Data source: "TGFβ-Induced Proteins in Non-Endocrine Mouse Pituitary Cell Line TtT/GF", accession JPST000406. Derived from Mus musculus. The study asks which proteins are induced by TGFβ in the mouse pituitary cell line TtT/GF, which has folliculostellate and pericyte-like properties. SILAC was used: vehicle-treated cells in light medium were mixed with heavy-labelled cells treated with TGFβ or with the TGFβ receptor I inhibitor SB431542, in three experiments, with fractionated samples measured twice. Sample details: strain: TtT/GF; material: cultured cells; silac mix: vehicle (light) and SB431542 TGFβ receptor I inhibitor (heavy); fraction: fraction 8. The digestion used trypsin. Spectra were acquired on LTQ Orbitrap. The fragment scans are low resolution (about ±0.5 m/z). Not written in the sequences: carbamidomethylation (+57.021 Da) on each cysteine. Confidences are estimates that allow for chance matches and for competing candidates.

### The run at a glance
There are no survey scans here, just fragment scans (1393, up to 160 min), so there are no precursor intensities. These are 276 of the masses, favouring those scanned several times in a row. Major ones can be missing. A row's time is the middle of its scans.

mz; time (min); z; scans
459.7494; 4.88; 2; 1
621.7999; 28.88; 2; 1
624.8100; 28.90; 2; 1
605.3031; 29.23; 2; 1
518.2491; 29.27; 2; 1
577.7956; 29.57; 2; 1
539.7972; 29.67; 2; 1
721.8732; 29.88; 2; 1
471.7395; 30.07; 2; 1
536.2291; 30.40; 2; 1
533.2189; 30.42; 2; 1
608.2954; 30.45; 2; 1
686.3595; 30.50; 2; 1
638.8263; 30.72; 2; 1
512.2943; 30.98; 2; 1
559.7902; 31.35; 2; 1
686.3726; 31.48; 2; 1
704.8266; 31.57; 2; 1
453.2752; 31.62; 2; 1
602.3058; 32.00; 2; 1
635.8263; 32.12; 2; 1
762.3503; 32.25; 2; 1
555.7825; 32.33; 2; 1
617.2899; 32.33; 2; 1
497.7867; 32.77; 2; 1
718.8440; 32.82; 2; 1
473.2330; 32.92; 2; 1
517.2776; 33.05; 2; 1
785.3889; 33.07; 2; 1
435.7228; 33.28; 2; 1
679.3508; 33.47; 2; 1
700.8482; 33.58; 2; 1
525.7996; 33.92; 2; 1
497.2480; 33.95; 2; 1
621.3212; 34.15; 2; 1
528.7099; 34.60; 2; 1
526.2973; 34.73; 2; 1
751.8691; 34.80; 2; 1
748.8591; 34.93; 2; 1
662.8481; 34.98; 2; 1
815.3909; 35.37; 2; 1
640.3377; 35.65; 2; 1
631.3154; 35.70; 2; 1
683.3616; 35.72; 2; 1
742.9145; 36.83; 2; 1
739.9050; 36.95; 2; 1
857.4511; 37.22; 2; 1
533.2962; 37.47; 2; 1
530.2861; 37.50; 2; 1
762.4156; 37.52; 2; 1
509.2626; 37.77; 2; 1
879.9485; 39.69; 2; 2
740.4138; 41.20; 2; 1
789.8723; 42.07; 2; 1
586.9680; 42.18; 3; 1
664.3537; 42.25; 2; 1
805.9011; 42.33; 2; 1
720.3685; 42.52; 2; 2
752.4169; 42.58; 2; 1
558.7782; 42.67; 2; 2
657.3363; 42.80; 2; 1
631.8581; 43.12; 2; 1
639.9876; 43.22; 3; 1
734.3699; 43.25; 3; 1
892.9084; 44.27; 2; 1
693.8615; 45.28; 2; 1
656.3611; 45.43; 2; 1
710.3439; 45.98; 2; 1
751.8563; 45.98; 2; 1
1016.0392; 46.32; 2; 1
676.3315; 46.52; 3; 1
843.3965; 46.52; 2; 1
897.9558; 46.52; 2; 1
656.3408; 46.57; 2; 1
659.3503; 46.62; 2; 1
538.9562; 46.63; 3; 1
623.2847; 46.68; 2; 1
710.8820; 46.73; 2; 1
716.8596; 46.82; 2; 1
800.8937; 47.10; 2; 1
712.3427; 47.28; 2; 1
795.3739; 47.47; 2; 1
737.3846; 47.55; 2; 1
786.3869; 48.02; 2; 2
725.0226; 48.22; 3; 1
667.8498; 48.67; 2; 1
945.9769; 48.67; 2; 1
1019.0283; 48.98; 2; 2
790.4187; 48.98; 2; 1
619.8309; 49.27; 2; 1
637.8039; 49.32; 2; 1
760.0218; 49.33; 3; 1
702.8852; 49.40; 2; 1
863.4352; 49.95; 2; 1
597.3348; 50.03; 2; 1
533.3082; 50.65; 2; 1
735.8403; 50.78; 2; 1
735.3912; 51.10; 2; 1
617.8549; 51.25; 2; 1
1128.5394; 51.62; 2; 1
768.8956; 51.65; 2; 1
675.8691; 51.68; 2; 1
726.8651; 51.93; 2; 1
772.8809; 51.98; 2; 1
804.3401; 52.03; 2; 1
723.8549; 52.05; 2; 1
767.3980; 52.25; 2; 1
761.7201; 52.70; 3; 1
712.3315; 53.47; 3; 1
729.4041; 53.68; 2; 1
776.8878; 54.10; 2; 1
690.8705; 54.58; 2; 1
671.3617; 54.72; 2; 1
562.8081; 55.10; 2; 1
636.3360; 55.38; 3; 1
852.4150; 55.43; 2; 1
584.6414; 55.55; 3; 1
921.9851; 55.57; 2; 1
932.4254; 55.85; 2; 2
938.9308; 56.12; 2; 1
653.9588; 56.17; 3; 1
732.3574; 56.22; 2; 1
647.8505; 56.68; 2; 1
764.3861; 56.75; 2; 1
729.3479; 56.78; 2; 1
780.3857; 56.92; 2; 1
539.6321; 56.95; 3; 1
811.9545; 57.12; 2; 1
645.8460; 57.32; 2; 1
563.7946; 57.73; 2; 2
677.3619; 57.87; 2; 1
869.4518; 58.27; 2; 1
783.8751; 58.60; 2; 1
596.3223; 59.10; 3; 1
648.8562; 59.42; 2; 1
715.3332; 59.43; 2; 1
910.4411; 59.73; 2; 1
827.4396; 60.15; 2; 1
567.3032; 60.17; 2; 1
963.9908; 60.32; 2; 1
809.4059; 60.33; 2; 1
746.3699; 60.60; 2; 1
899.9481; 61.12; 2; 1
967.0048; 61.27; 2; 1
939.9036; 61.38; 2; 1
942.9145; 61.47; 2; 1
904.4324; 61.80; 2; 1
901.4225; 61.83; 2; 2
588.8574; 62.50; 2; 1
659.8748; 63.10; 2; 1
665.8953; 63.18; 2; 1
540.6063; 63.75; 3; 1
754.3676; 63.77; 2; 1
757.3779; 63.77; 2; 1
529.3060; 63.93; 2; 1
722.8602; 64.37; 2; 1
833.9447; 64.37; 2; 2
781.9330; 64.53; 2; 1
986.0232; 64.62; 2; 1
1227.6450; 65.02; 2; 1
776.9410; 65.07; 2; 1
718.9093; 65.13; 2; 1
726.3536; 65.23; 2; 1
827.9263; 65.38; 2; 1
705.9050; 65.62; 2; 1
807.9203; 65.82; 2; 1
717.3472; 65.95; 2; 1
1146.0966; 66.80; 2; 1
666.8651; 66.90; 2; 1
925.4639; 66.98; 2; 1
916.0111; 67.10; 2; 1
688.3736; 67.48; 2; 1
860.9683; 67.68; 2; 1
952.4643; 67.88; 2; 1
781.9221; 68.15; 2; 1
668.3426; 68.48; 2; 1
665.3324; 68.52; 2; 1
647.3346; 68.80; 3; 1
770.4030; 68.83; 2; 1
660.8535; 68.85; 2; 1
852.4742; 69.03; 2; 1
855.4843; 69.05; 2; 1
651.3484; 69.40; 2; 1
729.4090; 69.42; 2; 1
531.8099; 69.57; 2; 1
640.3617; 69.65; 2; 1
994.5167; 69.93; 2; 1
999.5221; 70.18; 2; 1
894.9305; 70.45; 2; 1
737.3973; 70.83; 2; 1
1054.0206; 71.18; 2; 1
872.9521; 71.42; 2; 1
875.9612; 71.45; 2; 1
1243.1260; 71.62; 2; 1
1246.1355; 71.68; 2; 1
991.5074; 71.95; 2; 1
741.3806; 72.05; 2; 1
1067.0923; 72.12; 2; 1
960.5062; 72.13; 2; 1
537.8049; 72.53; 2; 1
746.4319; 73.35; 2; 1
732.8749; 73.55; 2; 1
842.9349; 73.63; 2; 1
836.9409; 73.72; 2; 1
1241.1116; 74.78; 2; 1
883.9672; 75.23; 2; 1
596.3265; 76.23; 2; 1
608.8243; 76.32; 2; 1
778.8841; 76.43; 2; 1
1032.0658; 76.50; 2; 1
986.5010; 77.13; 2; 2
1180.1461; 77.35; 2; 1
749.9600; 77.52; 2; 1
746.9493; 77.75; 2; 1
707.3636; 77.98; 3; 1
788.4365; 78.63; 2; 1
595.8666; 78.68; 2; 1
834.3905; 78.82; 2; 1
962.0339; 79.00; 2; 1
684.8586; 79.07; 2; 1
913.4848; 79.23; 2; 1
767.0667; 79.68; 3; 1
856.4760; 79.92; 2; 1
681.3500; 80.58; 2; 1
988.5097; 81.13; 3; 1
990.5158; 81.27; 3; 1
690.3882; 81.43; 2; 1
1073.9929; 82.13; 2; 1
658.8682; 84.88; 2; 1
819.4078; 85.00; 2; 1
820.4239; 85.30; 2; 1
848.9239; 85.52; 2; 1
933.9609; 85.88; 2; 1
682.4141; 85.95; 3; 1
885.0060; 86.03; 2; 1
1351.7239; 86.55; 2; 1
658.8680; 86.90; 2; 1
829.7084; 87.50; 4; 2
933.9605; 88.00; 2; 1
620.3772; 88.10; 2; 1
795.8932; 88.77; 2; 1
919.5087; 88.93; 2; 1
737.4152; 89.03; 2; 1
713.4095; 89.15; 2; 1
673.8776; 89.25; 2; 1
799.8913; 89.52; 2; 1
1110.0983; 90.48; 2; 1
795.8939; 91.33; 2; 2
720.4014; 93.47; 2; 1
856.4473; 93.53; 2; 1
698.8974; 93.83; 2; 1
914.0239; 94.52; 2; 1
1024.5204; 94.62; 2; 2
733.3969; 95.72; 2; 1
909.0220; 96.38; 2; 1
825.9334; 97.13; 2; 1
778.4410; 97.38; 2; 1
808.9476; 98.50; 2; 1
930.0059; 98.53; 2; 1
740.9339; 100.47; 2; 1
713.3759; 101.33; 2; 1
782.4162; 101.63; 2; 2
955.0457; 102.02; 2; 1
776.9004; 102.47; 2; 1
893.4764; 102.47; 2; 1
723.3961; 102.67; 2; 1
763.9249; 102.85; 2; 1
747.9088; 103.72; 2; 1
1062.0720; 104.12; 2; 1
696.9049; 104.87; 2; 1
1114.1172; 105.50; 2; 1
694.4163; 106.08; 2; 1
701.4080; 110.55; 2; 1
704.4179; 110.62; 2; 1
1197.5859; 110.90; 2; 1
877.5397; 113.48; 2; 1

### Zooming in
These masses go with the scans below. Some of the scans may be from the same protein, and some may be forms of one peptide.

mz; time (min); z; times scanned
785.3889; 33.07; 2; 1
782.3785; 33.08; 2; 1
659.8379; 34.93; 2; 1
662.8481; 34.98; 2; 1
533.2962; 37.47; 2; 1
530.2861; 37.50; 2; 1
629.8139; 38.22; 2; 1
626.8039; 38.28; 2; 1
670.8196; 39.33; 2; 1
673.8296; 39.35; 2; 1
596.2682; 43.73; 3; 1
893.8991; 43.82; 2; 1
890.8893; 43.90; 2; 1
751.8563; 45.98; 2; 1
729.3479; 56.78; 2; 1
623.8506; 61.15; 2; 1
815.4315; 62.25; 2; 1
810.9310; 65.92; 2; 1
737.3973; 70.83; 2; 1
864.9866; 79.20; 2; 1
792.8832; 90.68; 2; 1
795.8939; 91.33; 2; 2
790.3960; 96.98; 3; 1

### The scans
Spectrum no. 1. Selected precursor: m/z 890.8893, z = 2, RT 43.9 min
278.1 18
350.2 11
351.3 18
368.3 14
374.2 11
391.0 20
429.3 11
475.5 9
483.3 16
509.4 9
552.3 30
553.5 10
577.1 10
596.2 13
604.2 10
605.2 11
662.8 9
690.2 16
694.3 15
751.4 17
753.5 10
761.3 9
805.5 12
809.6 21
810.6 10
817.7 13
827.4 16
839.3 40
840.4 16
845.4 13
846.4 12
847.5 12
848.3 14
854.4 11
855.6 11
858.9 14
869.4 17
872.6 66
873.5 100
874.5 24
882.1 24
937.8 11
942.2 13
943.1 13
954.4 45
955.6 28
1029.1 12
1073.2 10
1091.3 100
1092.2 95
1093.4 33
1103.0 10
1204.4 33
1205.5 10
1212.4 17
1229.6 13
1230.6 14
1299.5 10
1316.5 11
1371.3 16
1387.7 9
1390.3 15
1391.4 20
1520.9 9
Proposed peptide: TCEWIHDSSLSASCK, 0.99
Labelled peaks: 1091.3 y(10), 954.4 y(9), 839.3 y(8), 1204.4 y(11), 552.3 y(5), 955.6 y(9)+i, 391.0 b(3), 840.4 y(8)+i, 690.2 b(5), 827.4 b(6), 1390.3 y(12), 1229.6 b(10), 942.2 b(7), 1029.1 b(8), 1316.5 b(11), 1205.5 y(11)+i, 577.1 b(4)

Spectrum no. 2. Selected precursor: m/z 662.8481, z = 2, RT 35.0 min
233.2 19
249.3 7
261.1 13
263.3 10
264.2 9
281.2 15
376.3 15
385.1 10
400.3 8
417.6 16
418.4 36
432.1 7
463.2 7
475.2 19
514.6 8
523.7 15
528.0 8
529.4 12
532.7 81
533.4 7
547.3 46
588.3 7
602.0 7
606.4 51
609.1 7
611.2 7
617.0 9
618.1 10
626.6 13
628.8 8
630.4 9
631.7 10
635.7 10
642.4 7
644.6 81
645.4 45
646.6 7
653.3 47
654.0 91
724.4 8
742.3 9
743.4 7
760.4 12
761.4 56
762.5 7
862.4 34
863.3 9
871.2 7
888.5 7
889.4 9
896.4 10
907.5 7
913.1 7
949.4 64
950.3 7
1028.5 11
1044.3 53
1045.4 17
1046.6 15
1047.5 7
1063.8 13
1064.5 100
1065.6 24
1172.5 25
Proposed peptide: LFDSTTLEHQK[Label:13C(6)], 0.99
Labelled peaks: 1064.5 y(9), 654.0 precursor-H2O^2, 532.7 y(9)^2, 949.4 y(8), 761.4 y(6), 1044.3 b(9), 606.4 y(10)^2, 547.3 y(4), 418.4 y(3), 862.4 y(7), 1172.5 b(10), 1065.6 y(9)+i, 233.2 a(2), 475.2 y(8)^2, 1045.4 b(9)+i, 281.2 y(2), 376.3 b(3), 261.1 b(2), 760.4 b(7)-H2O, 889.4 b(8)-H2O, 863.3 y(7)+i, 400.3 y(3)-H2O, 463.2 b(4), 907.5 b(8), 642.4 y(5)-H2O, 762.5 y(6)+i, 950.3 y(8)+i

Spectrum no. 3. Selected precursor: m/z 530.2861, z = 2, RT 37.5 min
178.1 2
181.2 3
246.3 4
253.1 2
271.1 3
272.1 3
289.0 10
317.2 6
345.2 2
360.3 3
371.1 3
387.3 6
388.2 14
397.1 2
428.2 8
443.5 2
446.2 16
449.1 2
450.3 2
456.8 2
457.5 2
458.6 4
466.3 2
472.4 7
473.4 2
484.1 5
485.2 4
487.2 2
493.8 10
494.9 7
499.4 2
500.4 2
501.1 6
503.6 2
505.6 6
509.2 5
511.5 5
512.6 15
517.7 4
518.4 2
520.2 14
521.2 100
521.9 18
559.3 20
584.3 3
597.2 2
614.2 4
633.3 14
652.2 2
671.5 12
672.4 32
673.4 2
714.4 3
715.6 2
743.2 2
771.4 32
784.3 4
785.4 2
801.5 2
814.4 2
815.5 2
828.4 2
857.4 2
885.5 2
Proposed peptide: CQVLLEAAR, 0.99
Labelled peaks: 521.2 precursor-H2O^2, 672.4 y(6), 771.4 y(7), 559.3 y(5), 446.2 y(4), 388.2 b(3), 289.0 b(2), 428.2 y(4)-H2O, 317.2 y(3), 501.1 b(4), 484.1 b(4)-NH3, 246.3 y(2), 614.2 b(5), 272.1 b(2)-NH3, 371.1 b(3)-NH3, 271.1 b(2)-H2O, 673.4 y(6)+i, 814.4 b(7), 885.5 b(8)

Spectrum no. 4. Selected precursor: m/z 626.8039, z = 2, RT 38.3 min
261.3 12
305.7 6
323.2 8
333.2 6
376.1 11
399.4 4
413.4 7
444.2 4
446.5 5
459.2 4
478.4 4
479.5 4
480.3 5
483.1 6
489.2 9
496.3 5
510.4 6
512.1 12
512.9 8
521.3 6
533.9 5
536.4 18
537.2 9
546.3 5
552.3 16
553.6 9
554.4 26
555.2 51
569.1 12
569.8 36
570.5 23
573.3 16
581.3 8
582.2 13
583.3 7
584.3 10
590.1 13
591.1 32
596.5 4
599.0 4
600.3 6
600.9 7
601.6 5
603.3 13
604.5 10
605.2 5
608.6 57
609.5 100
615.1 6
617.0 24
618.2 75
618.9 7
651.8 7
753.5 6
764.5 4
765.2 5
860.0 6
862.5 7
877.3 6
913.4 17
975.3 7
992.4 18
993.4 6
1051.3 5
Proposed peptide: NPQNFYLDNK, 0.99
Labelled peaks: 618.2 precursor-H2O^2, 569.8 y(9)^2, 992.4 b(8), 913.4 y(7), 261.3 y(2), 376.1 y(3), 584.3 b(5)-NH3, 489.2 y(4), 323.2 b(3)-NH3, 975.3 b(8)-NH3, 993.4 b(8)+i, 877.3 b(7), 521.3 y(8)^2

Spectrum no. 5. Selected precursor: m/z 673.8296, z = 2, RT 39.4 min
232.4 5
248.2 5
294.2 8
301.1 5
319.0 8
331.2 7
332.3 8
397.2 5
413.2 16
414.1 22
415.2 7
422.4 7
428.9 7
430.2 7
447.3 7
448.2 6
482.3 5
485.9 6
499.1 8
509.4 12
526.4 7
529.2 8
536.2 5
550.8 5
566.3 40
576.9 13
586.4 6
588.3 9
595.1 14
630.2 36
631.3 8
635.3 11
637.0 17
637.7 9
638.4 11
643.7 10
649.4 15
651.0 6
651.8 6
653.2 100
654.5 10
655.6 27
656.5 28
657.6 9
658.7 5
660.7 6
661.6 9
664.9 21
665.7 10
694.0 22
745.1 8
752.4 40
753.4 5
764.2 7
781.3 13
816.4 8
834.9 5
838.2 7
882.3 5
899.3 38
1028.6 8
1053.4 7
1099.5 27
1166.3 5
Proposed peptide: SCAEFVSGSQLR[Label:13C(6)], 0.99
Labelled peaks: 653.2 y(6), 752.4 y(7), 566.3 y(5), 899.3 y(8), 630.2 y(11)^2, 1099.5 y(10), 694.0 b(6), 664.9 precursor-H2O^2, 595.1 b(5), 781.3 b(7), 509.4 y(4), 635.3 y(6)-H2O, 1028.6 y(9), 319.0 b(3), 294.2 y(2), 838.2 b(8), 422.4 y(3), 1053.4 b(10), 1166.3 b(11), 301.1 b(3)-H2O, 248.2 b(2), 753.4 y(7)+i

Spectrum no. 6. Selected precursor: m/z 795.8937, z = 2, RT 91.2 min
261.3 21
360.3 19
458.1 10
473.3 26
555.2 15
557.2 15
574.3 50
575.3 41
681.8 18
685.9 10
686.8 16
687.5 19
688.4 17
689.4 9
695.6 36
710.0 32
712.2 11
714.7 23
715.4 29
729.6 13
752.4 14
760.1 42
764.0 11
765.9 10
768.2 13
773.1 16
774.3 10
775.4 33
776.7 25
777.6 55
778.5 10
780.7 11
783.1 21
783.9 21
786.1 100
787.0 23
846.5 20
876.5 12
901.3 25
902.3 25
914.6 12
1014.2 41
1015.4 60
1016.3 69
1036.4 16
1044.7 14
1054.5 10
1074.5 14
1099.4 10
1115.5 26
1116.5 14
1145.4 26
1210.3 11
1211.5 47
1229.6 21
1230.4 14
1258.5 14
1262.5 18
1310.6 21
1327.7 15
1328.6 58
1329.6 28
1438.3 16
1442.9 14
Proposed peptide: SIQFVDWCPTGFK[Label:13C(6)], 0.99
Labelled peaks: 1016.3 y(8), 695.6 y(11)^2, 715.4 y(6), 1115.5 y(9), 901.3 y(7), 1262.5 y(10), 1036.4 b(8), 557.2 b(5)-H2O, 555.2 y(5), 1116.5 y(9)+i, 752.4 y(12)^2, 876.5 b(7), 458.1 y(4) or b(4)-H2O

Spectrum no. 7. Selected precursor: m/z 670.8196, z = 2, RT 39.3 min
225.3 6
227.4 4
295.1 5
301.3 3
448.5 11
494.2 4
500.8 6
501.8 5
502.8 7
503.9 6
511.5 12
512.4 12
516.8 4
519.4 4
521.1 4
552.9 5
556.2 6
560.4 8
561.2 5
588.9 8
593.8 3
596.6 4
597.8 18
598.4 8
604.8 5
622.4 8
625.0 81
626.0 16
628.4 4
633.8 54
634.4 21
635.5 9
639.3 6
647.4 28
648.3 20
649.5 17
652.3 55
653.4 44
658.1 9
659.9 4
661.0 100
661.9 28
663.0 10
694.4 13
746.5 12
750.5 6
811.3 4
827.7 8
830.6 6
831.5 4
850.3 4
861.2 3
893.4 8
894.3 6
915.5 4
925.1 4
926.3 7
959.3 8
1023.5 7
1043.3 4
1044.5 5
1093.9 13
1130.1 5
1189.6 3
Relative to scan 5, this peptide measures about 6.02 Da lighter. Recurring here: that scan's b(6). Moved by the same mass: scan 5's y(5) to 560.4, y(6) to 647.4, y(7) to 746.5, y(8) to 893.4, y(10) to 1093.9.
Proposed peptide: SCAEFVSGSQLR, 0.90
Labelled peaks: 647.4 y(6), 1093.9 y(10), 694.4 b(6), 746.5 y(7), 448.5 b(4), 893.4 y(8), 560.4 y(5), 301.3 b(3)-H2O

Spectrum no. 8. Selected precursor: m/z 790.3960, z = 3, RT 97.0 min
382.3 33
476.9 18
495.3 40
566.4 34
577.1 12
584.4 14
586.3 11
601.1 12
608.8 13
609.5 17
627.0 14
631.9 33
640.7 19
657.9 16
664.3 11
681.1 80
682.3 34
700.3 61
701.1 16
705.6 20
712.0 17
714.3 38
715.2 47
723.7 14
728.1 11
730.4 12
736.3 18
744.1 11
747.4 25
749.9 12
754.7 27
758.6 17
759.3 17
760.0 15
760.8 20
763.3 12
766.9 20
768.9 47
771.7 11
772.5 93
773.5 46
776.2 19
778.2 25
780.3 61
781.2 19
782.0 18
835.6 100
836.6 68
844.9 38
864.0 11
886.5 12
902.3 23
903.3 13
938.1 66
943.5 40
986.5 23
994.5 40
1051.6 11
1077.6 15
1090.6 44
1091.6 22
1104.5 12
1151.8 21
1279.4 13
Proposed peptide: YDGNHIPGSPLQFYVDAINSR[Label:13C(6)], 0.99
Labelled peaks: 835.6 y(15)^2, 938.1 b(17)^2, 700.3 b(6), 780.3 y(7), 715.2 y(12)^2, 1090.6 y(9), 943.5 y(8), 495.3 y(4), 994.5 b(18)^2, 714.3 b(13)^2, 844.9 b(15)^2, 566.4 y(5), 382.3 y(3), 902.3 b(16)^2, 1091.6 y(9)+i, 640.7 b(12)^2 or y(17)^3, 781.2 y(7)+i, 758.6 y(13)^2, 701.1 b(6)+i, 1051.6 b(19)^2

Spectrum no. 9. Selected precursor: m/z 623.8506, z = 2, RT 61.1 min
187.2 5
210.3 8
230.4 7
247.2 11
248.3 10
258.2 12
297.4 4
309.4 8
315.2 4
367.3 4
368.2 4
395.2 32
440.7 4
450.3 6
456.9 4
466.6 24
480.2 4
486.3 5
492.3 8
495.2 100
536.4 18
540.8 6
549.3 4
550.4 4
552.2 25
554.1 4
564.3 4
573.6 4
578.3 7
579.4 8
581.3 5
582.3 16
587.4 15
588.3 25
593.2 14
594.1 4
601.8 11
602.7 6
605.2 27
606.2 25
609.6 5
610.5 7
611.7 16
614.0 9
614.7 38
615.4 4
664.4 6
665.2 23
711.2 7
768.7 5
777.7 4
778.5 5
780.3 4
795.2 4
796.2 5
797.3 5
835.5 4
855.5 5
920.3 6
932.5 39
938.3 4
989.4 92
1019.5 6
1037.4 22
Proposed peptide: AWGPGLEGGIVGK[Label:13C(6)], 0.99
Labelled peaks: 495.2 y(11)^2, 989.4 y(11), 932.5 y(10), 614.7 precursor-H2O^2, 588.3 y(12)^2, 466.6 y(10)^2, 665.2 y(7), 1037.4 b(11), 536.4 y(6), 582.3 b(6), 258.2 b(2), 711.2 b(7), 1019.5 b(11)-H2O, 920.3 b(10)-H2O, 797.3 a(9), 778.5 y(8), 938.3 b(10), 315.2 b(3), 564.3 b(6)-H2O, 835.5 y(9)

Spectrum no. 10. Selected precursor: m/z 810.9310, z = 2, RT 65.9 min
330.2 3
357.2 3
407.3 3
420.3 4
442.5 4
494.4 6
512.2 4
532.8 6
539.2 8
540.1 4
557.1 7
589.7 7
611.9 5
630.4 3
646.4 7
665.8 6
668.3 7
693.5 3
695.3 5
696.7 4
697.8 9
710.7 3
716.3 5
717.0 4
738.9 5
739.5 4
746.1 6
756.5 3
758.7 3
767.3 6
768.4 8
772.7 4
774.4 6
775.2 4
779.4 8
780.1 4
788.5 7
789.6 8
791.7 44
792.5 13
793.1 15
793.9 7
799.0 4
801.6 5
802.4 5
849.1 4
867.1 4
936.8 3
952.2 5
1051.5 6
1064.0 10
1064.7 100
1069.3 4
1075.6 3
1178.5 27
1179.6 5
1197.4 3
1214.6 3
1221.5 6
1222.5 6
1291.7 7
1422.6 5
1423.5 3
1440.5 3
Proposed peptide: SLELNPNNCTALLR[Label:13C(6)], 0.99
Labelled peaks: 1064.7 y(9), 1178.5 y(10), 539.2 b(5)-H2O, 768.4 b(7), 1291.7 y(11), 646.4 y(11)^2, 532.8 y(9)^2, 1179.6 y(10)+i, 1422.6 b(13)-H2O, 739.5 y(6), 1423.5 b(13)-H2O+i, 330.2 b(3), 1214.6 b(11), 407.3 y(3), 1197.4 b(11)-NH3

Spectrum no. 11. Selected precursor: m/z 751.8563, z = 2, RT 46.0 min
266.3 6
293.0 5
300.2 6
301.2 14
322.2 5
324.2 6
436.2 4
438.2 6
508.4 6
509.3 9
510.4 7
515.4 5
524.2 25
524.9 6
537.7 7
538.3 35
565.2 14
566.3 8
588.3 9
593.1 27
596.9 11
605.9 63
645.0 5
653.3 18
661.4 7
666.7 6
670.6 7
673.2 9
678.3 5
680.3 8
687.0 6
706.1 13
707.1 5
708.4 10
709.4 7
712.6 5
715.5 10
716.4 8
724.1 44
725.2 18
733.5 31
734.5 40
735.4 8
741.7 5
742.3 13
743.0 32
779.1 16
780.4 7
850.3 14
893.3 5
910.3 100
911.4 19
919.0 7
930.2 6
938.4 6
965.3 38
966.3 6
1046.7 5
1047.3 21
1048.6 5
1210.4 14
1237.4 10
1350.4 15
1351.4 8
Proposed peptide: YEYHWADGTNIK[Label:13C(6)], 0.99
Labelled peaks: 910.3 y(8), 605.9 y(10)^2, 724.1 y(7), 965.3 b(7), 538.3 y(5), 743.0 precursor-H2O^2, 593.1 b(4), 524.2 y(9)^2, 1047.3 y(9), 911.4 y(8)+i, 725.2 y(7)+i, 653.3 y(6), 779.1 b(5), 1350.4 b(11), 1210.4 y(10), 850.3 b(6), 565.2 a(4), 706.1 y(7)-H2O, 596.9 y(10)-H2O^2, 1237.4 b(10), 1351.4 b(11)+i, 966.3 b(7)+i, 266.3 y(2), 438.2 b(3)-H2O, 707.1 y(7)-H2O+i, 293.0 b(2), 893.3 y(8)-NH3

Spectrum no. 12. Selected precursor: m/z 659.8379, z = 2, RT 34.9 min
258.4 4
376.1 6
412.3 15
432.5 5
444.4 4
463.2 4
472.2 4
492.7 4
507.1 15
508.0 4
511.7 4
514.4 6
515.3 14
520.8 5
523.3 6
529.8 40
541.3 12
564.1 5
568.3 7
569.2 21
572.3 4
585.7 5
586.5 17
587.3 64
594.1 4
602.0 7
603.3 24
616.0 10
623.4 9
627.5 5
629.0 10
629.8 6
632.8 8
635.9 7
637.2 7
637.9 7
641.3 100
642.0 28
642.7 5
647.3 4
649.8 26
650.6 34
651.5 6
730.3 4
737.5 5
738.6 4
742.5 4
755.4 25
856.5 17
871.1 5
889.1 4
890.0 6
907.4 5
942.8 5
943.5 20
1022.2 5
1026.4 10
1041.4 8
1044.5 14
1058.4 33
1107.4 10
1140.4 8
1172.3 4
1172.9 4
Against scan 2, this peptide measures about 6.02 Da lighter. Recurring here: that scan's b(3), b(4), b(8) and b(9). Shifted by that mass: that scan's y(3) to 412.3, y(4) to 541.3, y(6) to 755.4, y(7) to 856.5, y(8) to 943.5.
Proposed peptide: LFDSTTLEHQK, 0.99
Labelled peaks: 529.8 y(9)^2, 650.6 precursor-H2O^2, 1058.4 y(9), 755.4 y(6), 603.3 y(10)^2, 943.5 y(8), 856.5 y(7), 412.3 y(3), 1044.5 b(9), 541.3 y(4), 1026.4 b(9)-H2O, 1041.4 y(9)-NH3, 376.1 b(3), 523.3 y(4)-H2O, 907.4 b(8), 463.2 b(4), 647.3 b(6)-H2O

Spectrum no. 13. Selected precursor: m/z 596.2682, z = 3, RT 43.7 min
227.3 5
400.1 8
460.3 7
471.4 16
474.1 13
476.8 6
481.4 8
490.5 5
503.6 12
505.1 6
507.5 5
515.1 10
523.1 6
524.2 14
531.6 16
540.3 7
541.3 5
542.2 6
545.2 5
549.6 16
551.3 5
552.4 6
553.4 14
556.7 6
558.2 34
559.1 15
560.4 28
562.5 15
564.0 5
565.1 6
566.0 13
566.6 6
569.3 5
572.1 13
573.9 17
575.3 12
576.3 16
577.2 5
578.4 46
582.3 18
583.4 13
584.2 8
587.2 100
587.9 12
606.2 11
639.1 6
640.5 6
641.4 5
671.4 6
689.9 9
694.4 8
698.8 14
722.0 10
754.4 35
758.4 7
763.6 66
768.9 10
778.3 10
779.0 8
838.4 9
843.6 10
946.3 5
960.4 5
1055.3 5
Proposed peptide: TCEWIHDSSLSASCK[Label:13C(6)], 0.99
Labelled peaks: 763.6 y(13)^2, 754.4 y(13)-H2O^2, 558.2 y(5), 549.6 y(10)^2 or b(9)-H2O^2, 559.1 y(5)+i, 698.8 y(12)^2, 606.2 y(11)^2 or b(10)-H2O^2, 843.6 y(14)^2, 515.1 b(8)^2, 689.9 y(12)-H2O^2, 694.4 b(12)^2, 400.1 y(3), 758.4 y(7), 671.4 y(6), 960.4 y(9)

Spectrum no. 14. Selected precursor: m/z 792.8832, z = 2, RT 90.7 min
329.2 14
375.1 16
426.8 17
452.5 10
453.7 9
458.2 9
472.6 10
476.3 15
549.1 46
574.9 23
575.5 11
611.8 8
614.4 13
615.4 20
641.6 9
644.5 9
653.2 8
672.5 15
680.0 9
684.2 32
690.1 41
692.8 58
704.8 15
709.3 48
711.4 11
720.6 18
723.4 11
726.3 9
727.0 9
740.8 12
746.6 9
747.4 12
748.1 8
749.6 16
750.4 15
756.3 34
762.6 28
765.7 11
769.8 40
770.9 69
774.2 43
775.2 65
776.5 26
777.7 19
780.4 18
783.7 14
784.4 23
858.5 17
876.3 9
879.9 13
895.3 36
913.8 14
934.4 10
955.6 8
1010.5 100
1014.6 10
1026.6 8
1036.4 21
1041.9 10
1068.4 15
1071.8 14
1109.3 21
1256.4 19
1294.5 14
Against scan 6, the neutral mass is about 6.02 Da lighter. Recurring here: scan 6's b(7) and b(8). Shifted by that mass: scan 6's y(5) to 549.1, y(6) to 709.3, y(7) to 895.3, y(8) to 1010.5, y(9) to 1109.3.
Proposed peptide: SIQFVDWCPTGFK, 0.99
Labelled peaks: 1010.5 y(8), 692.8 y(11)^2, 709.3 y(6), 549.1 y(5), 690.1 b(6), 895.3 y(7), 1036.4 b(8), 1109.3 y(9), 1256.4 y(10), 476.3 b(4), 783.7 precursor-H2O^2, 329.2 b(3), 876.3 b(7), 458.2 b(4)-H2O

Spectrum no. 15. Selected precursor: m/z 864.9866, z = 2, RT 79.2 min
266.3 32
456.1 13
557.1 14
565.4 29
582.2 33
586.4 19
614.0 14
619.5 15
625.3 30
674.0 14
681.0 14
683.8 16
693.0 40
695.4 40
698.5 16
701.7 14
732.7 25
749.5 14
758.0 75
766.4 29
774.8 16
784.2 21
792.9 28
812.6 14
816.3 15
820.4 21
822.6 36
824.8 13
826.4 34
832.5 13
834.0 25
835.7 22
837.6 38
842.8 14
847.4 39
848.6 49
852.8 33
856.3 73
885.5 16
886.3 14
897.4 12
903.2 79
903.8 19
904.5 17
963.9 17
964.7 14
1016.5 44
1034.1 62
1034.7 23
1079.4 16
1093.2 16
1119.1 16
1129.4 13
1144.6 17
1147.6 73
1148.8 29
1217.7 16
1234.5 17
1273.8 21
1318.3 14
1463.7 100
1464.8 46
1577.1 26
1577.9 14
Proposed peptide: TLLQEQLHALSNDIK[Label:13C(6)], 0.99
Labelled peaks: 1463.7 b(13), 758.0 y(13)^2, 1147.6 b(10), 856.3 precursor-H2O^2, 1464.8 b(13)+i, 1016.5 y(9), 695.4 y(6), 826.4 b(7), 582.2 y(5), 266.3 y(2), 766.4 y(7), 1273.8 y(11), 1144.6 y(10), 1234.5 b(11), 1217.7 b(11)-NH3, 456.1 b(4)

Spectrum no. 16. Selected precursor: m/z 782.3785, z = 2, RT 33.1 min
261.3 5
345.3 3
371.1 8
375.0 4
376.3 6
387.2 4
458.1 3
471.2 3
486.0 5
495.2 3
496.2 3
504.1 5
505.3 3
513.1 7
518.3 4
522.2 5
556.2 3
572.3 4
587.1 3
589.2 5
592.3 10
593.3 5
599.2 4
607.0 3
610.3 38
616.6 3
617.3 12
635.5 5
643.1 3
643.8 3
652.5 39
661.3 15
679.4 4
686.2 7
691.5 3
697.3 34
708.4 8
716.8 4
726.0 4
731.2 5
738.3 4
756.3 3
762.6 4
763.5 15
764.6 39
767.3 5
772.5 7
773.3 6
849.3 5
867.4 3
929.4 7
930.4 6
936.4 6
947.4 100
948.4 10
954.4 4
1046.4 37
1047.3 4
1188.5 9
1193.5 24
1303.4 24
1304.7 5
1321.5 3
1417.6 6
Proposed peptide: IEQFVYSSPHDNK, 0.99
Labelled peaks: 947.4 y(8), 652.5 b(11)^2 or y(11)-H2O^2, 610.3 y(5), 1046.4 y(9), 697.3 y(6), 1303.4 b(11), 1193.5 y(10), 661.3 y(11)^2, 617.3 b(5), 948.4 y(8)+i, 592.3 y(5)-H2O, 1188.5 b(10), 371.1 b(3), 513.1 y(4), 929.4 y(8)-H2O, 773.3 precursor-H2O^2, 936.4 b(8)-H2O, 1417.6 b(12), 767.3 y(7)-NH3, 849.3 b(7)-H2O, 589.2 a(5), 518.3 b(4), 954.4 b(8), 726.0 y(12)^2, 599.2 b(5)-H2O, 1047.3 y(9)+i, 1321.5 y(11), 867.4 b(7), 495.2 y(4)-H2O

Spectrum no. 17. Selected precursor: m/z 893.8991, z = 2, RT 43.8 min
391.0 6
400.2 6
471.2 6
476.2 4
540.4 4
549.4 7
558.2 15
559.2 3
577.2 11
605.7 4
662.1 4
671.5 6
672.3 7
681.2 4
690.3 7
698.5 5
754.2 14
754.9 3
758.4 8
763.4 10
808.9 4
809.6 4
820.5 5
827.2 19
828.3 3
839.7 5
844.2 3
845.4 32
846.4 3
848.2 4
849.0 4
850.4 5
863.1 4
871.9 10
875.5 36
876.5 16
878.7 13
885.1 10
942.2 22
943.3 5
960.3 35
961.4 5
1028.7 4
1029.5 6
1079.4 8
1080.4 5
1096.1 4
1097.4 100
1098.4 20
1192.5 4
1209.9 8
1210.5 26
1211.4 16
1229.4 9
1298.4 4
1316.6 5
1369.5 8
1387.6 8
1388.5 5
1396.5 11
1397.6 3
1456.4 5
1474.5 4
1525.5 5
The same neutral mass as scan 13, at another charge and at about the same time. The peaks in common include that scan's y(3), y(5), y(7), y(9) and y(13)^2.
Proposed peptide: TCEWIHDSSLSASCK[Label:13C(6)], 0.99
Labelled peaks: 1097.4 y(10), 960.3 y(9), 845.4 y(8), 1210.5 y(11), 942.2 b(7), 827.2 b(6), 558.2 y(5), 1396.5 y(12), 577.2 b(4), 763.4 y(13)^2, 885.1 precursor-H2O^2, 1229.4 b(10), 758.4 y(7), 1079.4 y(10)-H2O, 1387.6 b(12), 1369.5 b(12)-H2O, 690.3 b(5), 672.3 b(5)-H2O, 400.2 y(3), 391.0 b(3), 471.2 y(4), 1316.6 b(11), 961.4 y(9)+i, 1388.5 b(12)+i, 1474.5 b(13), 1298.4 b(11)-H2O, 605.7 y(11)^2, 1192.5 y(11)-H2O, 1397.6 y(12)+i, 846.4 y(8)+i

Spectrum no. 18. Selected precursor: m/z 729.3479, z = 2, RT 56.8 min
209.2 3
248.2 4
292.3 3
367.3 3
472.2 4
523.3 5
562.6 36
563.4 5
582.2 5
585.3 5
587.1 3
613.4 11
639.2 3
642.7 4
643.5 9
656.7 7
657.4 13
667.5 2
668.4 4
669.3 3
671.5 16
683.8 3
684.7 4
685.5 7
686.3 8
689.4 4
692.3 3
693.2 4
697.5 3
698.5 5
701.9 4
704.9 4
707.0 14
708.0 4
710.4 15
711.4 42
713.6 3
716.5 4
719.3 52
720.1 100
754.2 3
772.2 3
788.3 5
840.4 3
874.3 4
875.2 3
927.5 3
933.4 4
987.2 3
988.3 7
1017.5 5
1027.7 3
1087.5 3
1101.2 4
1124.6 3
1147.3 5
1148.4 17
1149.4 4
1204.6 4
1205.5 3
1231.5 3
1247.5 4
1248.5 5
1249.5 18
Proposed peptide: AHTMTDDVTFWK[Label:13C(6)], 0.99
Labelled peaks: 720.1 precursor-H2O^2, 1249.5 y(10), 1148.4 y(9), 657.4 b(6), 686.3 y(5), 1017.5 y(8), 668.4 y(5)-H2O, 1149.4 y(9)+i, 639.2 b(6)-H2O, 754.2 b(7)-H2O, 1231.5 y(10)-H2O, 209.2 b(2), 772.2 b(7)

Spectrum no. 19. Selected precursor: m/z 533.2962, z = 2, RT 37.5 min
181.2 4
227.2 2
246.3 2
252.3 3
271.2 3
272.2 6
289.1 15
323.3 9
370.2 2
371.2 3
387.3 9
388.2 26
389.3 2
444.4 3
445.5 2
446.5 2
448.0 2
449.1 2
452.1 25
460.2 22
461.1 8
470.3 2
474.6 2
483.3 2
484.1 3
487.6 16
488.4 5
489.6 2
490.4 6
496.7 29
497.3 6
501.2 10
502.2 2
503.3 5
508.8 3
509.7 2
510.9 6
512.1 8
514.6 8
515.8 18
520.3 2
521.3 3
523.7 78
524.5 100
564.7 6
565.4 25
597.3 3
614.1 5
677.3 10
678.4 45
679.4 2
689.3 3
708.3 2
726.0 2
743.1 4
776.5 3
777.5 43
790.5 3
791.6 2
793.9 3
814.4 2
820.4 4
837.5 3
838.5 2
Against scan 3, this peptide measures about 6.02 Da heavier. Recurring here: that scan's b(2), b(3), b(4) and b(7). Moved by the same mass: that scan's y(2) to 252.3, y(3) to 323.3, y(4) to 452.1, y(5) to 565.4, y(6) to 678.4.
Proposed peptide: CQVLLEAAR[Label:13C(6)], 0.99
Labelled peaks: 524.5 precursor-H2O^2, 678.4 y(6), 777.5 y(7), 388.2 b(3), 452.1 y(4), 565.4 y(5), 289.1 b(2), 501.2 b(4), 323.3 y(3), 181.2 y(1), 371.2 b(3)-NH3, 597.3 b(5)-NH3, 252.3 y(2), 271.2 b(2)-H2O, 484.1 b(4)-NH3, 502.2 b(4)+i, 814.4 b(7), 679.4 y(6)+i, 389.3 b(3)+i, 483.3 b(4)-H2O

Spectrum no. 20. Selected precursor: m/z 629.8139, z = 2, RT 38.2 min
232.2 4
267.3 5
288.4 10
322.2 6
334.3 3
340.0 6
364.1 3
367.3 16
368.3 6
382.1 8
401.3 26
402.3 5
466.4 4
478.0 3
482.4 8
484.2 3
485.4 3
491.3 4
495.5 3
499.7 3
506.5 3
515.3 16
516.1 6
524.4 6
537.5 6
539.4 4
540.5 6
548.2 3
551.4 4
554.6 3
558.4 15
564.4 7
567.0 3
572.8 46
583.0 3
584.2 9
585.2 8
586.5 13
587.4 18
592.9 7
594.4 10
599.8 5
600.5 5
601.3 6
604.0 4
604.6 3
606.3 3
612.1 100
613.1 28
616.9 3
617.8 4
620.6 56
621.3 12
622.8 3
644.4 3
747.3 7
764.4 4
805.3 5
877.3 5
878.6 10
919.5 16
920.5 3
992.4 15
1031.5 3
Compared with scan 4, the neutral mass is about 6.02 Da heavier. The peaks in common include scan 4's b(7) and b(8). Moved by the same mass, divided by the ion's charge: that scan's y(2) to 267.3, y(3) to 382.1, y(7) to 919.5, y(9)^2 to 572.8.
Proposed peptide: NPQNFYLDNK[Label:13C(6)], 0.99
Labelled peaks: 620.6 precursor-H2O^2, 572.8 y(9)^2, 515.3 y(8)-H2O^2, 919.5 y(7), 992.4 b(8), 584.2 b(5)-NH3, 382.1 y(3), 747.3 b(6)-NH3, 601.3 b(5), 340.0 b(3), 322.2 b(3)-H2O, 805.3 y(6), 877.3 b(7), 267.3 y(2), 764.4 b(6), 920.5 y(7)+i

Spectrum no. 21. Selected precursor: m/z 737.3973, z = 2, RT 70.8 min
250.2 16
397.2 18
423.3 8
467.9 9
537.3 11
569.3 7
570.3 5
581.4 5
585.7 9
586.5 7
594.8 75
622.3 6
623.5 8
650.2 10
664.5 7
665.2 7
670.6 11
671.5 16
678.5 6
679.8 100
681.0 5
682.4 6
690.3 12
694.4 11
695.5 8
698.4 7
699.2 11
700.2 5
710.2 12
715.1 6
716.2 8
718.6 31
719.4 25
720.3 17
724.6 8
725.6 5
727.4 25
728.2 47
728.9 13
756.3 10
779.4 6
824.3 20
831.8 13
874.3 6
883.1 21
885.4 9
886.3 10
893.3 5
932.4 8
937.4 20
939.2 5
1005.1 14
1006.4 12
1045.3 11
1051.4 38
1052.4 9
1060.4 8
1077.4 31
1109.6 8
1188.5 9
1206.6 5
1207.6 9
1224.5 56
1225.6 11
Proposed peptide: DGIHNLENIAFPK[Label:13C(6)], 0.99
Labelled peaks: 679.8 y(12)^2, 594.8 y(10)^2, 1224.5 b(11), 728.2 precursor-H2O^2, 1051.4 y(9), 1077.4 b(10), 937.4 y(8), 824.3 y(7), 397.2 y(3), 250.2 y(2), 1006.4 b(9), 537.3 b(5), 1225.6 b(11)+i, 650.2 b(6), 1052.4 y(9)+i, 1188.5 y(10), 1207.6 b(11)-NH3, 423.3 b(4), 1060.4 b(10)-NH3, 622.3 a(6), 779.4 b(7), 1206.6 b(11)-H2O, 581.4 y(5), 893.3 b(8)

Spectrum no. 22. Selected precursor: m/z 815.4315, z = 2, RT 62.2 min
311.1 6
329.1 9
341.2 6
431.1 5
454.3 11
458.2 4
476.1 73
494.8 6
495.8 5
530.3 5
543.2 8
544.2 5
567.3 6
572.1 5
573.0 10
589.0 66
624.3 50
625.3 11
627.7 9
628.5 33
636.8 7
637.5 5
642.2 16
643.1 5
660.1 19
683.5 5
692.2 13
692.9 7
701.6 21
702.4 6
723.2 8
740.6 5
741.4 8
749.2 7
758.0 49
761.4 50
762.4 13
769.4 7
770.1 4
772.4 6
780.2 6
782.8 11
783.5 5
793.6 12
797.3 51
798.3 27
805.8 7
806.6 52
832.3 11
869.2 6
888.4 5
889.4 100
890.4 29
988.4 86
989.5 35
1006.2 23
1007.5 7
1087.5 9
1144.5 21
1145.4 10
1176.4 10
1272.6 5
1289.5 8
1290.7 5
Proposed peptide: DLEQGVVGAHGLLCR[Label:13C(6)], 0.99
Labelled peaks: 889.4 y(8), 988.4 y(9), 589.0 b(12)^2, 806.6 precursor-H2O^2, 761.4 y(6), 624.3 y(5), 758.0 y(14)^2, 989.5 y(9)+i, 890.4 y(8)+i, 798.3 b(8), 701.6 y(13)^2, 1144.5 y(11), 642.2 b(6), 762.4 y(6)+i, 692.2 y(13)-H2O^2, 625.3 y(5)+i, 454.3 y(3), 832.3 y(7), 1145.4 y(11)+i, 1176.4 b(12), 573.0 y(11)^2, 1087.5 y(10), 741.4 b(7), 1289.5 b(13), 723.2 b(7)-H2O, 543.2 b(5), 869.2 b(9), 567.3 y(4), 780.2 b(8)-H2O, 1290.7 b(13)+i, 643.1 b(6)+i, 458.2 a(4)

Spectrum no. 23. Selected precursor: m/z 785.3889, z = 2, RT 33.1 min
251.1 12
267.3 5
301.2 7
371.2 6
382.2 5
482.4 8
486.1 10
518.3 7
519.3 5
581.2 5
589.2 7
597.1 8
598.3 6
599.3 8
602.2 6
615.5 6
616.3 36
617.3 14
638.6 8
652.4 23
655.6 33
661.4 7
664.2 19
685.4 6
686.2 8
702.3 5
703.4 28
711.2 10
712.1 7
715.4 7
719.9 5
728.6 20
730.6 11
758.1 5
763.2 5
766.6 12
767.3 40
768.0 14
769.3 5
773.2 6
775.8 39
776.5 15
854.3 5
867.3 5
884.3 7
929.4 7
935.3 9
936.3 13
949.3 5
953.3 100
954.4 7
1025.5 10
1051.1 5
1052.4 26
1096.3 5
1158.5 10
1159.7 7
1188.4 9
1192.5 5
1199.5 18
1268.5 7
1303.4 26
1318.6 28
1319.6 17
Against scan 16, this peptide measures about 6.02 Da heavier. Shared peaks include that scan's b(3), b(4), b(7), b(10) and b(11). Moved by the same mass: scan 16's y(5) to 616.3, y(6) to 703.4, y(8) to 953.3, y(9) to 1052.4, y(10) to 1199.5.
Proposed peptide: IEQFVYSSPHDNK[Label:13C(6)], 0.99
Labelled peaks: 953.3 y(8), 616.3 y(5), 655.6 y(11)-H2O^2, 703.4 y(6), 1052.4 y(9), 1303.4 b(11), 652.4 b(11)^2, 664.2 y(11)^2, 1199.5 y(10), 776.5 precursor-H2O^2, 936.3 b(8)-H2O or y(8)-NH3, 935.3 y(8)-H2O, 1188.4 b(10), 686.2 y(6)-NH3, 599.3 b(5)-H2O or y(5)-NH3, 518.3 b(4), 589.2 a(5), 685.4 y(6)-H2O, 371.2 b(3), 867.3 b(7), 763.2 b(6)-NH3, 267.3 y(2), 382.2 y(3)

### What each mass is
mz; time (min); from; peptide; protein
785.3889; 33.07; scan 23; IEQFVYSSPHDNK[Label:13C(6)]; Sars1
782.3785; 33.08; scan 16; IEQFVYSSPHDNK; Sars1
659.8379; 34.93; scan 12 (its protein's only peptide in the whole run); LFDSTTLEHQK; Eif3i (rests on one peptide)
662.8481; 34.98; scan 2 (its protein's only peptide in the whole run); LFDSTTLEHQK[Label:13C(6)]; Eif3i (rests on one peptide)
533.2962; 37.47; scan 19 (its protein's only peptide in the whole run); CQVLLEAAR[Label:13C(6)]; Aldh9a1 (rests on one peptide)
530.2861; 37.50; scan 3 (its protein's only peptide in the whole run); CQVLLEAAR; Aldh9a1 (rests on one peptide)
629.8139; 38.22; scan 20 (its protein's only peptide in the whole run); NPQNFYLDNK[Label:13C(6)]; Apbb1ip (rests on one peptide)
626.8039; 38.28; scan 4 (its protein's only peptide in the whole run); NPQNFYLDNK; Apbb1ip (rests on one peptide)
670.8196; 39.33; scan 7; SCAEFVSGSQLR; Atp5pd
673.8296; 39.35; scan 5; SCAEFVSGSQLR[Label:13C(6)]; Atp5pd
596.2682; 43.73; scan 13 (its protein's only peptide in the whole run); TCEWIHDSSLSASCK[Label:13C(6)]; Psap (rests on one peptide)
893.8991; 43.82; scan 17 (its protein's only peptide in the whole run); TCEWIHDSSLSASCK[Label:13C(6)]; Psap (rests on one peptide)
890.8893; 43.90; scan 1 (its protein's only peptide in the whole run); TCEWIHDSSLSASCK; Psap (rests on one peptide)
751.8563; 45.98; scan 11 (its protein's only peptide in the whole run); YEYHWADGTNIK[Label:13C(6)]; Mob1a (or a close relative) (rests on one peptide)
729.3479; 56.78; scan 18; AHTMTDDVTFWK[Label:13C(6)]; Cltc
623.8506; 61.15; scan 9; AWGPGLEGGIVGK[Label:13C(6)]; Flna
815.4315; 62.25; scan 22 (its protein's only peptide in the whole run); DLEQGVVGAHGLLCR[Label:13C(6)]; Grhpr (rests on one peptide)
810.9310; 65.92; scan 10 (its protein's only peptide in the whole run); SLELNPNNCTALLR[Label:13C(6)]; Sugt1 (rests on one peptide)
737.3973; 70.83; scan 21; DGIHNLENIAFPK[Label:13C(6)]; Psmb2
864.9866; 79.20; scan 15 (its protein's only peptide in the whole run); TLLQEQLHALSNDIK[Label:13C(6)]; Wdr11 (rests on one peptide)
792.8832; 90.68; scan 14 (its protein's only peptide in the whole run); SIQFVDWCPTGFK; Tuba1b (or a close relative) (rests on one peptide)
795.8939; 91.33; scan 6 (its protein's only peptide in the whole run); SIQFVDWCPTGFK[Label:13C(6)]; Tuba1b (or a close relative) (rests on one peptide)
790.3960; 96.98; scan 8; YDGNHIPGSPLQFYVDAINSR[Label:13C(6)]; Flnc